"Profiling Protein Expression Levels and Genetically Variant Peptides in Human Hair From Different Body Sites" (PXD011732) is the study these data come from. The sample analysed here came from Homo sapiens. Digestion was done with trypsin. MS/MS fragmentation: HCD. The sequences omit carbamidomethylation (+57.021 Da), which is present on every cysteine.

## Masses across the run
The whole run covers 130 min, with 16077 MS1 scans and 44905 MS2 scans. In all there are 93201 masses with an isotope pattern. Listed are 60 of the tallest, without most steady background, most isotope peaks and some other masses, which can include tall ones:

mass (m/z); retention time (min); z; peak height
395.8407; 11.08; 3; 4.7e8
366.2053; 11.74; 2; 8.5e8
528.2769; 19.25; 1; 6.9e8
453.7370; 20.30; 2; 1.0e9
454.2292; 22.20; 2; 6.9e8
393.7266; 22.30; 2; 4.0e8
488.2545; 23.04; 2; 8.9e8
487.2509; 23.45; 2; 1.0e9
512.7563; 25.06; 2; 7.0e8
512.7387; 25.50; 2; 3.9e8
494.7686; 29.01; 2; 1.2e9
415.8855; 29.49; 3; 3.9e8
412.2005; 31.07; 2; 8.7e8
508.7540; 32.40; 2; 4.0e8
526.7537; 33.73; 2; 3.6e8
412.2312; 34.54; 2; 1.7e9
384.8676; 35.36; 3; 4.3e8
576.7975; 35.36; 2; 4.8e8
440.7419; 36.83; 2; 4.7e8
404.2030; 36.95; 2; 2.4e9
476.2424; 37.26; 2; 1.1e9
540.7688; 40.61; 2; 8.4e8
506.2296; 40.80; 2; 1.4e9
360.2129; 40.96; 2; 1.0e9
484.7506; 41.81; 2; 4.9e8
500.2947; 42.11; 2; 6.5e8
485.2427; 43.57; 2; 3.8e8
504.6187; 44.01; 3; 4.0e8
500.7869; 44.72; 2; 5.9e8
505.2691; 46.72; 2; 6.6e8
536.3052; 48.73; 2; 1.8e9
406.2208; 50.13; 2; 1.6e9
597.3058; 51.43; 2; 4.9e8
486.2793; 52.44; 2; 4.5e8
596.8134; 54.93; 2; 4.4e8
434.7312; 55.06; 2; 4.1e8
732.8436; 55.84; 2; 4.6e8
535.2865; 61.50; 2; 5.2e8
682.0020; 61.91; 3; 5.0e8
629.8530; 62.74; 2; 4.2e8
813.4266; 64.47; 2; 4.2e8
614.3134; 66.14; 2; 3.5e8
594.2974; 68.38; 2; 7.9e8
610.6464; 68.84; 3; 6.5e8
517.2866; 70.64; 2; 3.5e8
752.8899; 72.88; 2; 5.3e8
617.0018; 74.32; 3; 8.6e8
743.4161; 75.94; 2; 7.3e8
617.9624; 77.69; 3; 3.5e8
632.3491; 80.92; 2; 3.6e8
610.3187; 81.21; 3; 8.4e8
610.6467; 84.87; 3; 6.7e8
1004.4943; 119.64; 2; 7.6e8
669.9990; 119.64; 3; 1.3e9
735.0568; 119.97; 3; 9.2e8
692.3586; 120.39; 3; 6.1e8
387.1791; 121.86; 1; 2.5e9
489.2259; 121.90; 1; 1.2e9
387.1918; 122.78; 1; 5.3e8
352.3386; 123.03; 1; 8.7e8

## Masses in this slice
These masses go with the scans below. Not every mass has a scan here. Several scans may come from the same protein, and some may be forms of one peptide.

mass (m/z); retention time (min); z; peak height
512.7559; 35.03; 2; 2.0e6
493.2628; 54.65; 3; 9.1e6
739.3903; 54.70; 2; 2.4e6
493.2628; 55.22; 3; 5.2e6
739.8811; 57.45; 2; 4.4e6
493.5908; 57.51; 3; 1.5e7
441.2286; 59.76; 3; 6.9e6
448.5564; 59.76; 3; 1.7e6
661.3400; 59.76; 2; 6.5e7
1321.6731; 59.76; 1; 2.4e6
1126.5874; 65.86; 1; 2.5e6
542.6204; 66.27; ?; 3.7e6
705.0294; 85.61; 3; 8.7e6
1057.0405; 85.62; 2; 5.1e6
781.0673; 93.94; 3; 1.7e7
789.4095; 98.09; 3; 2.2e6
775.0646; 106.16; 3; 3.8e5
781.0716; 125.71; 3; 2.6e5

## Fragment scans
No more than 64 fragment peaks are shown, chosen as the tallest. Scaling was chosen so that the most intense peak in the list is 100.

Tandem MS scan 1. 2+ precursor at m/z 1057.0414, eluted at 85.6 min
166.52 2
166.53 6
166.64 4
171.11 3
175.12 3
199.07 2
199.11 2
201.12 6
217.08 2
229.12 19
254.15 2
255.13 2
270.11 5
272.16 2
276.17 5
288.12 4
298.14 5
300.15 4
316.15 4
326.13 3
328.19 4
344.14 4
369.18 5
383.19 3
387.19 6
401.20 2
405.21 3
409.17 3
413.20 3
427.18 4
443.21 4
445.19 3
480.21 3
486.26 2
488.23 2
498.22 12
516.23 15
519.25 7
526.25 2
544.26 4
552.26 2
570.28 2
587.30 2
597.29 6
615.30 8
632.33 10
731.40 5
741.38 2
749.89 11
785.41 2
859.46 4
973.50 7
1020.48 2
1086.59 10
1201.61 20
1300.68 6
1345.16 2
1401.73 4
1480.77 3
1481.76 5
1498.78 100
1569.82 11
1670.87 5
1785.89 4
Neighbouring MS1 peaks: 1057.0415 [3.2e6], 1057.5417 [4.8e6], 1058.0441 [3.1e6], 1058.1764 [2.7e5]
Assigned peaks: 175.12 is y1 +R | 276.17 is y2 +T | 405.21 is y3 +E | 519.25 is y4 +N | 632.33 is y5 +L | 731.40 is y6 +V | 859.46 is y7 +Q | 973.50 is y8 +N | 1086.59 is y9 +L | 1201.61 is y10 +D | 1300.68 is y11 +V | 1401.73 is y12 +T | 1498.78 is y13 +P | 749.89 is y13 2+ | 1569.82 is y14 +A | 785.41 is y14 2+ | 1670.87 is y15 +T | 1785.89 is y16 +D | 229.12 is b2 +VE | 328.19 is b3 +V | 443.21 is b4 +D | 544.26 is b5 +T | 615.30 is b6 +A | 1480.77 is y13-H2O | 741.38 is y13-NH3 2+ | 526.25 is b5-H2O | 597.29 is b6-H2O | 201.12 is a2 | 587.30 is a6 | 171.11 is int PT-CO | 199.07 is int DT-H2O | 199.11 is int PT | 217.08 is int DT | 270.11 is int DTA-H2O | 288.12 is int DTA | 298.14 is int VDT-H2O | 316.15 is int VDT | 326.13 is int EVD-H2O | 344.14 is int EVD | 387.19 is int VDTA | 413.20 is int PTVD | 445.19 is int EVDT | 1481.76 is y13-H2O M+1
Candidate peptides:
1. VEVDTAPTVDLNQVLNETR - 99%
Source protein: Keratin, type I cuticular Ha4 (KRT34, O76011) (or a close relative)

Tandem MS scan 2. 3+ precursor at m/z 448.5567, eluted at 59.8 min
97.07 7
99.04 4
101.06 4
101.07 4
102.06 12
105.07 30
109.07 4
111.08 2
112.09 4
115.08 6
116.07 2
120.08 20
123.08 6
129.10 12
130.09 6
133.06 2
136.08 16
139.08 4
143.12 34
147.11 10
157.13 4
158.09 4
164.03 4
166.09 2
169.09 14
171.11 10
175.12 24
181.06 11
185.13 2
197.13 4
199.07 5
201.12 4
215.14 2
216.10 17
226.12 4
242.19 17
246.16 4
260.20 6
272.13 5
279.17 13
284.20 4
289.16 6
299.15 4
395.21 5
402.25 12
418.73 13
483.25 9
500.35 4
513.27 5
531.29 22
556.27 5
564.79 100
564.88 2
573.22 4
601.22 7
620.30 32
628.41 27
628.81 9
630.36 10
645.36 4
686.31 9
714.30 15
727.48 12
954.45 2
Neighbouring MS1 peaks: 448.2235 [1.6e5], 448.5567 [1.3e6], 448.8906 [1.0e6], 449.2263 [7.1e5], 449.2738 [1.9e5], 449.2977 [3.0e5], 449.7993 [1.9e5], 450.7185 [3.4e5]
Assigned peaks: 175.12 is y1 +R | 289.16 is y2 +N | 402.25 is y3 +I | 531.29 is y4 +E | 630.36 is y5 +V | 483.25 is y8 2+ +E(na)AL | 564.79 is y9 2+ +Y | 628.81 is y10 2+ +Q | 216.10 is b2 +SQ | 601.22 is b5 +YE(na)A | 714.30 is b6 +L | 158.09 is y1-NH3 | 272.13 is y2-NH3 | 513.27 is y4-H2O | 556.27 is y9-NH3 2+ | 620.30 is y10-NH3 2+ | 199.07 is b2-NH3 | 573.22 is a5 | 686.31 is a6 | 157.13 is int AL-CO | 185.13 is int AL | 284.20 is int ALV | 101.07 is imm. Q | 102.06 is imm. E | 112.09 is imm. R-NH3 | 136.08 is imm. Y
Candidate peptides:
1. SQYEALVEINR + a sodium ion in place of a proton (+21.982 Da) (site open) - 90%
Source protein: Keratin, type I cuticular Ha4 (KRT34, O76011) (or a close relative)

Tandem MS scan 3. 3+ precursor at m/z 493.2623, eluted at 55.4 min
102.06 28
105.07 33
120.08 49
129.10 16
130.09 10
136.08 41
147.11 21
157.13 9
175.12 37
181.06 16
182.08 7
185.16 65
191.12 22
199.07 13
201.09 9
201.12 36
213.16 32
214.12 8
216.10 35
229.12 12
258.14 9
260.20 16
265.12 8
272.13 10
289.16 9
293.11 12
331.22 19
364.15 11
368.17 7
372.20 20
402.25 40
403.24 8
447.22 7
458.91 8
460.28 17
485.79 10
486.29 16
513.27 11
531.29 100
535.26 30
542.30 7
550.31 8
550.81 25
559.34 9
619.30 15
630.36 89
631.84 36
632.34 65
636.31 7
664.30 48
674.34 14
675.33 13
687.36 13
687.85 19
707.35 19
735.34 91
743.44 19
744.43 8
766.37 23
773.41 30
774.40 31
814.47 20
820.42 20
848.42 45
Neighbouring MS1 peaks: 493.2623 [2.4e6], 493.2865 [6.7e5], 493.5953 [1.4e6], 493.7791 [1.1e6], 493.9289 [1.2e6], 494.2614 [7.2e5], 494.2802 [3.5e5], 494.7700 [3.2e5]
Relative to scan 2, this peptide measures about 134.12 Da heavier. Recurring here: that scan's y1, y2, y3, y4 and y5. Shifted by that mass: scan 2's b5 to 735.34 (b6 here), b6 to 848.42 (b7 here).
Assigned peaks: 175.12 is y1 +R | 289.16 is y2 +N | 402.25 is y3 +I | 531.29 is y4 +E | 630.36 is y5 +V | 743.44 is y6 +L | 814.47 is y7 +A | 372.20 is b3 +RSQ | 535.26 is b4 +Y | 664.30 is b5 +E | 735.34 is b6 +A | 368.17 is b6 2+ | 848.42 is b7 +L | 272.13 is y2-NH3 | 513.27 is y4-H2O | 636.31 is a5 | 707.35 is a6 | 820.42 is a7 | 364.15 is int YEA | 102.06 is imm. E | 136.08 is imm. Y
Candidate peptides:
1. RSQYEALVEINR - 99%
Source protein: Keratin, type I cuticular Ha4 (KRT34, O76011) (or a close relative)

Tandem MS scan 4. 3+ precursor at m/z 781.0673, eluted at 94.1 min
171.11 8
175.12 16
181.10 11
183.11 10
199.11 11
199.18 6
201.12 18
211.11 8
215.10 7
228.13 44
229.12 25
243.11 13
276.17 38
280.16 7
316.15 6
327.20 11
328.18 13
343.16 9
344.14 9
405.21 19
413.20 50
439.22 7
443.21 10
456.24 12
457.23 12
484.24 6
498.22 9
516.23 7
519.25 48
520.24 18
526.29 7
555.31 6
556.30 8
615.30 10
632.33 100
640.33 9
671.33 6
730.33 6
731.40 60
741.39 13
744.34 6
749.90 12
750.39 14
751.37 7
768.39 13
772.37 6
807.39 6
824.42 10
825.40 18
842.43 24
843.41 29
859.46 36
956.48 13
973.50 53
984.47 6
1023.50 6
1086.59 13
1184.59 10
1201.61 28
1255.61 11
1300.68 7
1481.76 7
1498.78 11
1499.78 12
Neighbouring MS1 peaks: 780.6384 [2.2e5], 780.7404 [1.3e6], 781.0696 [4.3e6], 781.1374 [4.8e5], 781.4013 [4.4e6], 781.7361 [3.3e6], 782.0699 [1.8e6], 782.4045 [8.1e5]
Compared with scan 1, the neutral mass is about 228.11 Da heavier. Shared peaks include that scan's y6, y7, y8, y9, y10, y11, y13 and y13 2+. Moved by the same mass: scan 1's b2 to 457.23 (b4 here), b3 to 556.30 (b5 here), b4 to 671.33 (b6 here), b5 to 772.37 (b7 here), b6 to 843.41 (b8 here).
Assigned peaks: 175.12 is y1 +R | 276.17 is y2 +T | 405.21 is y3 +E | 519.25 is y4 +N | 632.33 is y5 +L | 731.40 is y6 +V | 859.46 is y7 +Q | 973.50 is y8 +N | 1086.59 is y9 +L | 1201.61 is y10 +D | 1300.68 is y11 +V | 1498.78 is y13 +PT | 749.90 is y13 2+ | 229.12 is b2 +LN(deam) | 328.18 is b3 +V | 457.23 is b4 +E | 556.30 is b5 +V | 671.33 is b6 +D | 772.37 is b7 +T | 843.41 is b8 +A | 1255.61 is b12 | 615.30 is y5-NH3 | 842.43 is y7-NH3 | 956.48 is y8-NH3 | 1184.59 is y10-NH3 | 1481.76 is y13-NH3 | 741.39 is y13-NH3 2+ | 211.11 is b2-H2O | 439.22 is b4-H2O | 825.40 is b8-H2O | 1023.50 is b10-H2O | 201.12 is a2 | 171.11 is int PT-CO | 181.10 is int PT-H2O | 199.11 is int PT | 215.10 is int N(deam)V | 228.13 is int LN | 243.11 is int NQ | 316.15 is int VDT | 327.20 is int VLN | 343.16 is int DLN | 344.14 is int N(deam)VE | 413.20 is int PTVD | 443.21 is int N(deam)VEV | 456.24 is int VLNE | 640.33 is int PTVDLN | 750.39 is y13 2+ M+1 | 1499.78 is y13 M+1
Candidate peptides:
1. LN(deam)VEVDTAPTVDLNQVLNETR - 55%
Source protein: Keratin, type I cuticular Ha4 (KRT34, O76011) (or a close relative), if the peptide is right

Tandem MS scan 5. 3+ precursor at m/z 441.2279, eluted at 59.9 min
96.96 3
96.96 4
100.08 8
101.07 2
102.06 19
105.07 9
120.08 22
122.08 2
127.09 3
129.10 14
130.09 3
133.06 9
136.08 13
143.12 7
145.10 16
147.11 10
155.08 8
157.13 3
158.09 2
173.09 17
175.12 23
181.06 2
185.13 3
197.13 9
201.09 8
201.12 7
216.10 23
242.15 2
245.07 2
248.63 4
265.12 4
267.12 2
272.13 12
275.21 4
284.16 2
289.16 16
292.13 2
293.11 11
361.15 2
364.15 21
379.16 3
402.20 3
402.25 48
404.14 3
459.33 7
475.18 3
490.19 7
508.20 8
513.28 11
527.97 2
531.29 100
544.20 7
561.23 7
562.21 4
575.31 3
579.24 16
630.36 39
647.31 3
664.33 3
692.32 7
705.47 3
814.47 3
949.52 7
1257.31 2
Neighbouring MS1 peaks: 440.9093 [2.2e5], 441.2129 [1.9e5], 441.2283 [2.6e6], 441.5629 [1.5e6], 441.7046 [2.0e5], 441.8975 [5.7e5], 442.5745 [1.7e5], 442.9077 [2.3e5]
Compared with scan 2, this peptide measures about 21.99 Da lighter. Shared peaks include scan 2's b2, y1, y2, y3, y4 and y5. Moved by the same mass: that scan's b5 to 579.24, b6 to 692.32.
Assigned peaks: 175.12 is y1 +R | 289.16 is y2 +N | 402.25 is y3 +I | 531.29 is y4 +E | 630.36 is y5 +V | 814.47 is y7 +AL | 216.10 is b2 +SQ | 379.16 is b3 +Y | 508.20 is b4 +E | 579.24 is b5 +A | 692.32 is b6 +L | 158.09 is y1-NH3 | 272.13 is y2-NH3 | 513.28 is y4-H2O | 361.15 is b3-H2O | 490.19 is b4-H2O | 561.23 is b5-H2O | 562.21 is b5-NH3 | 664.33 is a6 | 157.13 is int AL-CO | 173.09 is int EA-CO | 185.13 is int AL | 201.09 is int EA | 265.12 is int YE-CO | 292.13 is int QY | 293.11 is int YE | 364.15 is int YEA | 101.07 is imm. Q | 102.06 is imm. E | 136.08 is imm. Y
Candidate peptides:
1. SQYEALVEINR - 99%
Source protein: Keratin, type I cuticular Ha4 (KRT34, O76011) (or a close relative)

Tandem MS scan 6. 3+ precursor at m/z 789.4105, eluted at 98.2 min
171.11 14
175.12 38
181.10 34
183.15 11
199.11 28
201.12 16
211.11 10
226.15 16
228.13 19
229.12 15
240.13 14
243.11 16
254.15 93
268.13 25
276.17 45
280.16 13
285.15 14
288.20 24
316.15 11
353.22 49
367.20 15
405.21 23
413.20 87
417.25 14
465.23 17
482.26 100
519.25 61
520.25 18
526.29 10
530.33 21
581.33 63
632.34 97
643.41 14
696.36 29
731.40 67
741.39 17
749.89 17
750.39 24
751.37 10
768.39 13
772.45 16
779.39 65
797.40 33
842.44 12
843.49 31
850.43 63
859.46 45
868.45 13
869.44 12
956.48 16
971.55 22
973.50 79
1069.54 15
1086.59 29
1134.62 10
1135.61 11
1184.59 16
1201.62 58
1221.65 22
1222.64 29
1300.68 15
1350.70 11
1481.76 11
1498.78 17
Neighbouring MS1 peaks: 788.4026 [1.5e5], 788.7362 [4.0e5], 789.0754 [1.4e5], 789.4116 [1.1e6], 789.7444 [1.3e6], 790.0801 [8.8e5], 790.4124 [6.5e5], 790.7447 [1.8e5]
Against scan 1, the neutral mass is about 253.14 Da heavier. Recurring here: scan 1's y6, y7, y8, y9, y10, y11, y13 and y13 2+. Shifted by that mass: scan 1's b2 to 482.26 (b4 here), b3 to 581.33 (b5 here), b4 to 696.36 (b6 here), b5 to 797.40 (b7 here), b6 to 868.45 (b8 here).
Assigned peaks: 175.12 is y1 +R | 276.17 is y2 +T | 405.21 is y3 +E | 519.25 is y4 +N | 632.34 is y5 +L | 731.40 is y6 +V | 859.46 is y7 +Q | 973.50 is y8 +N | 1086.59 is y9 +L | 1201.62 is y10 +D | 1300.68 is y11 +V | 1498.78 is y13 +PT | 749.89 is y13 2+ | 254.15 is b2 +(+26)-LN | 353.22 is b3 +V | 482.26 is b4 +E | 581.33 is b5 +V | 696.36 is b6 +D | 797.40 is b7 +T | 868.45 is b8 +A | 842.44 is y7-NH3 | 956.48 is y8-NH3 | 1184.59 is y10-NH3 | 1481.76 is y13-NH3 | 741.39 is y13-NH3 2+ | 465.23 is b4-NH3 | 779.39 is b7-H2O | 850.43 is b8-H2O | 226.15 is a2 | 171.11 is int PT-CO | 181.10 is int PT-H2O | 199.11 is int PT | 201.12 is int TV | 211.11 is int VE-H2O | 228.13 is int LN | 229.12 is int VE | 243.11 is int NQ | 316.15 is int VDT | 413.20 is int PTVD | 750.39 is y13 2+ M+1
Candidate peptides:
1. (+26)-LNVEVDTAPTVDLNQVLNETR - 85%
Source protein: Keratin, type I cuticular Ha4 (KRT34, O76011) (or a close relative)

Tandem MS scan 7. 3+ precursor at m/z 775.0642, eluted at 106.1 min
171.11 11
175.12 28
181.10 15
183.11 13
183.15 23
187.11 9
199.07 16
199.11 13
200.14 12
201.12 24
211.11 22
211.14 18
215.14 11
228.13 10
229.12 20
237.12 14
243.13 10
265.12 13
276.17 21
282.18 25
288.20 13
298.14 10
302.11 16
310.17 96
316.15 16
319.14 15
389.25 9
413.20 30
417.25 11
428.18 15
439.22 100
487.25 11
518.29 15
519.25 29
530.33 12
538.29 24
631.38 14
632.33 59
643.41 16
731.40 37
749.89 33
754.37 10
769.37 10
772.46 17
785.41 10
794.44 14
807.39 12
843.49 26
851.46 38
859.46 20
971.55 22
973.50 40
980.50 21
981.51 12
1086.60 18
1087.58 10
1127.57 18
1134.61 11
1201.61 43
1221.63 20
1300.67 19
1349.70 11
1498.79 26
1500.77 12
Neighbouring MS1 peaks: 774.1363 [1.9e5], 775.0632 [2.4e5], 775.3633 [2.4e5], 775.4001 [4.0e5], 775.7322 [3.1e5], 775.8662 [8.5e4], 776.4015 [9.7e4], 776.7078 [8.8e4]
Compared with scan 6, the neutral mass is about 43.04 Da lighter. The peaks in common include scan 6's y6, y7, y8, y9, y10, y11, y13 and y13 2+. Shifted by that mass: scan 6's b2 to 211.11, b3 to 310.17, b4 to 439.22, b5 to 538.29.
Assigned peaks: 175.12 is y1 +R | 276.17 is y2 +T | 519.25 is y4 +NE | 632.33 is y5 +L | 731.40 is y6 +V | 859.46 is y7 +Q | 973.50 is y8 +N | 487.25 is y8 2+ | 1086.60 is y9 +L | 1201.61 is y10 +D | 1300.67 is y11 +V | 1498.79 is y13 +PT | 749.89 is y13 2+ | 785.41 is y14 2+ +A | 211.11 is b2 +LN(-nh3) | 310.17 is b3 +V | 439.22 is b4 +E | 538.29 is b5 +V | 807.39 is b8-H2O | 183.11 is a2 | 282.18 is a3 | 171.11 is int PT-CO | 181.10 is int PT-H2O | 199.11 is int PT | 200.14 is int LN-CO | 201.12 is int TV | 228.13 is int LN | 229.12 is int VE | 298.14 is int VDT-H2O | 316.15 is int VDT | 413.20 is int PTVD
Candidate peptides:
1. LN(-nh3)VEVDTAPTVDLNQVLNETR - 65%
Source protein: Keratin, type I cuticular Ha4 (KRT34, O76011) (or a close relative), if the peptide is right

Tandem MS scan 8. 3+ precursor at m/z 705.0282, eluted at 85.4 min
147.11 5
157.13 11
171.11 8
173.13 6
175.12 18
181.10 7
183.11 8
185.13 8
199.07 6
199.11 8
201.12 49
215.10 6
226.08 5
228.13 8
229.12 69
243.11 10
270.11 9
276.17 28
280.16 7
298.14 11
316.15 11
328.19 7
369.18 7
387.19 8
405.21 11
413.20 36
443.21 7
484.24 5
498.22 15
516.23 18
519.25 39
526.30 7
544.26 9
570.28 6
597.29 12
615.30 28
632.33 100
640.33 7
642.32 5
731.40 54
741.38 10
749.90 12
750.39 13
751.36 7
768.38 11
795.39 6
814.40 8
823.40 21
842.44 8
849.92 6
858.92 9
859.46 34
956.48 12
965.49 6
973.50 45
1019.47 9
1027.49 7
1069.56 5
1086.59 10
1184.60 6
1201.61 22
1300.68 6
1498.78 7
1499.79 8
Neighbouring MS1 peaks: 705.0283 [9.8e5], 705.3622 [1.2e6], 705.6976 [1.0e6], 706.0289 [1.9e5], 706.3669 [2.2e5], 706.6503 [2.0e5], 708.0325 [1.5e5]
The same neutral mass as scan 1, in a different charge state and at about the same time. Recurring here: scan 1's y6, y7, y8, y9, y10, y11, y13 and y13 2+.
Assigned peaks: 175.12 is y1 +R | 276.17 is y2 +T | 405.21 is y3 +E | 519.25 is y4 +N | 632.33 is y5 +L | 731.40 is y6 +V | 859.46 is y7 +Q | 973.50 is y8 +N | 1086.59 is y9 +L | 1201.61 is y10 +D | 1300.68 is y11 +V | 1498.78 is y13 +PT | 749.90 is y13 2+ | 229.12 is b2 +VE | 328.19 is b3 +V | 443.21 is b4 +D | 544.26 is b5 +T | 615.30 is b6 +A | 1027.49 is b10 | 842.44 is y7-NH3 | 956.48 is y8-NH3 | 1069.56 is y9-NH3 | 1184.60 is y10-NH3 | 741.38 is y13-NH3 2+ | 597.29 is b6-H2O | 795.39 is b8-H2O | 201.12 is a2 | 171.11 is int PT-CO | 181.10 is int PT-H2O | 199.11 is int PT | 215.10 is int VD | 228.13 is int LN | 243.11 is int NQ | 298.14 is int VDT-H2O | 316.15 is int VDT | 387.19 is int VDTA | 413.20 is int PTVD | 640.33 is int PTVDLN | 750.39 is y13 2+ M+1 | 1499.79 is y13 M+1
Candidate peptides:
1. VEVDTAPTVDLNQVLNETR - 99%
Source protein: Keratin, type I cuticular Ha4 (KRT34, O76011) (or a close relative)

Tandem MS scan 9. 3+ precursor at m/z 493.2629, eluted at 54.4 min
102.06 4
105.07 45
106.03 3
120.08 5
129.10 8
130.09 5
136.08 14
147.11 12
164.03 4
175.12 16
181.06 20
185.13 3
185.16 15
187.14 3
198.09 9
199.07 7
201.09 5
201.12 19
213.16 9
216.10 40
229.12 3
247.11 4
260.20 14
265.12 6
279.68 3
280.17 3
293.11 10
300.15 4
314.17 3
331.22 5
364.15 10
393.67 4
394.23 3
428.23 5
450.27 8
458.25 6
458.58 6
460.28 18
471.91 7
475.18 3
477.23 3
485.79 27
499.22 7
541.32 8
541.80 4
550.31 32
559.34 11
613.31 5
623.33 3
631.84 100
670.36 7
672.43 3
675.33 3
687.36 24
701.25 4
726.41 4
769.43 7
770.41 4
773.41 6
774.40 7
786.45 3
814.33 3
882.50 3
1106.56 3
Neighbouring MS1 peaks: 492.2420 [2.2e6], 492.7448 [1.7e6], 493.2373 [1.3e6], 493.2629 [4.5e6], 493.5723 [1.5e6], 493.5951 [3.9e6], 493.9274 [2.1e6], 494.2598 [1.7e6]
Relative to scan 5, the neutral mass is about 156.11 Da heavier. Shared peaks include scan 5's b2 and y1. Shifted by that mass: that scan's y5 to 786.45 (y6 here).
Assigned peaks: 175.12 is y1 +R | 331.22 is y2 +R | 279.68 is y4 2+ +IN | 786.45 is y6 +VE | 450.27 is y7 2+ +L | 485.79 is y8 2+ +A | 550.31 is y9 2+ +E | 631.84 is y10 2+ +Y | 216.10 is b2 +SQ | 428.23 is y3-NH3 | 541.32 is y4-NH3 | 670.36 is y5-NH3 | 769.43 is y6-NH3 | 882.50 is y7-NH3 | 541.80 is y9-NH3 2+ | 623.33 is y10-NH3 2+ | 687.36 is y11-NH3 2+ | 198.09 is b2-H2O | 199.07 is b2-NH3 | 185.13 is int AL | 185.16 is int LV-CO | 201.09 is int EA | 201.12 is int VE-CO | 213.16 is int LV | 229.12 is int VE | 265.12 is int YE-CO | 293.11 is int YE | 314.17 is int EAL | 364.15 is int YEA | 102.06 is imm. E | 136.08 is imm. Y
Candidate peptides:
1. SQYEALVEINRR - 99%
Source protein: Keratin, type I cuticular Ha4 (KRT34, O76011) (or a close relative)

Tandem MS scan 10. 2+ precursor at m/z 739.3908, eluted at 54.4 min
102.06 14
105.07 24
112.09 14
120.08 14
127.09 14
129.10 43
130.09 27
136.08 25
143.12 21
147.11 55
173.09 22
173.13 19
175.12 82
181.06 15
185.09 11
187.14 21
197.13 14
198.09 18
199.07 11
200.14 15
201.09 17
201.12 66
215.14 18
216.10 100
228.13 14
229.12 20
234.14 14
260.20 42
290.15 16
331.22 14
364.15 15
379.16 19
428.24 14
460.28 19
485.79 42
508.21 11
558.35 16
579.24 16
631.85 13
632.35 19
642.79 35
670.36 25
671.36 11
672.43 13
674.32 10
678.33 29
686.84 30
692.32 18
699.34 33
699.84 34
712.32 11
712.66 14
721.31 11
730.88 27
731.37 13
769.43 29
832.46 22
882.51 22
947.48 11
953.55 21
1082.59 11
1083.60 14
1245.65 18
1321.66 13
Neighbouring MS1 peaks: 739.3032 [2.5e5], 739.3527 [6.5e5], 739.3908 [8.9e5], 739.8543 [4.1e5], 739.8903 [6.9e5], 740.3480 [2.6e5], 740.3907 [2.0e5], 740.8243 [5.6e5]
The same neutral mass as scan 9, at another charge and at about the same time. Shared peaks include scan 9's b2, y1, y2, y8 2+ and y10 2+.
Assigned peaks: 175.12 is y1 +R | 331.22 is y2 +R | 558.35 is y4 +IN | 485.79 is y8 2+ | 631.85 is y10 2+ +YE | 216.10 is b2 +SQ | 379.16 is b3 +Y | 508.21 is b4 +E | 579.24 is b5 +A | 692.32 is b6 +L | 428.24 is y3-NH3 | 670.36 is y5-NH3 | 769.43 is y6-NH3 | 882.51 is y7-NH3 | 953.55 is y8-NH3 | 1082.59 is y9-NH3 | 1245.65 is y10-NH3 | 198.09 is b2-H2O | 199.07 is b2-NH3 | 674.32 is b6-H2O | 730.88 is parent-NH3 2+ | 364.15 is int YEA | 102.06 is imm. E | 112.09 is imm. R-NH3 | 136.08 is imm. Y | 632.35 is y10 2+ M+1 | 1083.60 is y9-NH3 M+1
Candidate peptides:
1. SQYEALVEINRR - 99%
Source protein: Keratin, type I cuticular Ha4 (KRT34, O76011) (or a close relative)

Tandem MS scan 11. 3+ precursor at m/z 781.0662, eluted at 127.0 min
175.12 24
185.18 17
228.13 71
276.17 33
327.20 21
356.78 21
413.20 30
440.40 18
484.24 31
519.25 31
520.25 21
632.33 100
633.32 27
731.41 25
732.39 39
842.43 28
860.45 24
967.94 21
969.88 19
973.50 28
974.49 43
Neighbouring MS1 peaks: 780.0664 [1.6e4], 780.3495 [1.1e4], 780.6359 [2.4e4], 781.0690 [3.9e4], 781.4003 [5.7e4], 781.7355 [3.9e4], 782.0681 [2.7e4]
Assigned peaks: 175.12 is y1 +R | 276.17 is y2 +T | 519.25 is y4 +NE | 632.33 is y5 +L | 731.41 is y6 +V | 860.45 is y7 +Q(deam) | 974.49 is y8 +N | 228.13 is b2 +LN | 327.20 is b3 +V | 842.43 is b8 | 413.20 is int PTVD
Candidate peptides:
1. LNVEVDTAPTVDLNQ(deam)VLNETR - 30%
2. LNVEVDTAPTVDLNQVLN(deam)ETR - 5%
Source protein: Keratin, type I cuticular Ha4 (KRT34, O76011) (or a close relative), if the peptide is right

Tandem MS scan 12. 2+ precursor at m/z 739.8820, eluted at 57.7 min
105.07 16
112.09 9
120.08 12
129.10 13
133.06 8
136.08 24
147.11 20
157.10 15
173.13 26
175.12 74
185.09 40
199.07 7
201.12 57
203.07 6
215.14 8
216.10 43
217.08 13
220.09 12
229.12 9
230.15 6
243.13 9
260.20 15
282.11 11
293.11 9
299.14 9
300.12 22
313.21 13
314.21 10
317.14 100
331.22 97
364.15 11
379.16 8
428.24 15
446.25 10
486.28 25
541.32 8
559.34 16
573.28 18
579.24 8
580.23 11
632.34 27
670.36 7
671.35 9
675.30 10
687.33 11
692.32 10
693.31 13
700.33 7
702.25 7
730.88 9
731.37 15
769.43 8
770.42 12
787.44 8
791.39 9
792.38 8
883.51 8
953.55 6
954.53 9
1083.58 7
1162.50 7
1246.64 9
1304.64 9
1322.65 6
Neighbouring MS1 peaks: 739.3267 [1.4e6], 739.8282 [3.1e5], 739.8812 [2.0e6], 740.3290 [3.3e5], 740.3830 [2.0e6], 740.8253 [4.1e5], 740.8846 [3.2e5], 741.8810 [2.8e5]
Against scan 10, the neutral mass is about 0.98 Da heavier. Shared peaks include scan 10's b2, b3, b5, b6, y1 and y2. Moved by the same mass, divided by the ion's charge: scan 10's y4 to 559.34, y8 2+ to 486.28, y10 2+ to 632.34.
Assigned peaks: 175.12 is y1 +R | 331.22 is y2 +R | 446.25 is y3 +N(deam) | 559.34 is y4 +I | 787.44 is y6 +VE | 486.28 is y8 2+ +AL | 632.34 is y10 2+ +YE | 216.10 is b2 +SQ | 379.16 is b3 +Y | 579.24 is b5 +EA | 692.32 is b6 +L | 791.39 is b7 +V | 1304.64 is b11 | 313.21 is y2-H2O | 428.24 is y3-H2O | 541.32 is y4-H2O | 670.36 is y5-H2O | 671.35 is y5-NH3 | 769.43 is y6-H2O | 770.42 is y6-NH3 | 883.51 is y7-NH3 | 953.55 is y8-H2O | 954.53 is y8-NH3 | 1083.58 is y9-NH3 | 1246.64 is y10-NH3 | 199.07 is b2-NH3 | 675.30 is b6-NH3 | 730.88 is parent-H2O 2+ | 731.37 is parent-NH3 2+ | 201.12 is int VE-CO | 215.14 is int EI-CO | 229.12 is int VE | 243.13 is int EI | 293.11 is int YE | 364.15 is int YEA | 112.09 is imm. R-NH3 | 136.08 is imm. Y
Candidate peptides:
1. SQYEALVEIN(deam)RR - 98%
Source protein: Keratin, type I cuticular Ha4 (KRT34, O76011) (or a close relative)

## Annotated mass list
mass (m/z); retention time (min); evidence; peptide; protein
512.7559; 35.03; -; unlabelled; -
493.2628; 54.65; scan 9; SQYEALVEINRR; KRT34 (or a close relative)
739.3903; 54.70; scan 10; SQYEALVEINRR; KRT34 (or a close relative)
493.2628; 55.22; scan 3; RSQYEALVEINR; KRT34 (or a close relative)
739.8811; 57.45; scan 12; SQYEALVEIN(deam)RR; KRT34 (or a close relative)
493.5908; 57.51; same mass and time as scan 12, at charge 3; SQYEALVEIN(deam)RR; KRT34 (or a close relative)
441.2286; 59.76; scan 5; SQYEALVEINR; KRT34 (or a close relative)
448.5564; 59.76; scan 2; SQYEALVEINR with a sodium ion in place of a proton (+21.982 Da) (unlocalised); KRT34 (or a close relative)
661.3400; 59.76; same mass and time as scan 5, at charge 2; SQYEALVEINR; KRT34 (or a close relative)
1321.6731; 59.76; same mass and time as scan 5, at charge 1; SQYEALVEINR; KRT34 (or a close relative)
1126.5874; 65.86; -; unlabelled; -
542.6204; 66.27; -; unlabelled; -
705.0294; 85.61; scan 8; VEVDTAPTVDLNQVLNETR; KRT34 (or a close relative)
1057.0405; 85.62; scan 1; VEVDTAPTVDLNQVLNETR; KRT34 (or a close relative)
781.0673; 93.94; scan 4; LN(deam)VEVDTAPTVDLNQVLNETR (uncertain); KRT34 (or a close relative), if the peptide is right
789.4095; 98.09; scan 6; (+26)-LNVEVDTAPTVDLNQVLNETR; KRT34 (or a close relative)
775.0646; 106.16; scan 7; LN(-nh3)VEVDTAPTVDLNQVLNETR (uncertain); KRT34 (or a close relative), if the peptide is right
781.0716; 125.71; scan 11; LNVEVDTAPTVDLNQ(deam)VLNETR (only a guess); KRT34 (or a close relative), if the peptide is right

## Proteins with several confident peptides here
- Scans 1, 2, 3, 5, 6, 8, 9, 10 and 12: 5 peptides of Keratin, type I cuticular Ha4 (KRT34, O76011). These scans cover residues 209-241 of its 394 residues. Scans 4, 7 and 11 may belong here too.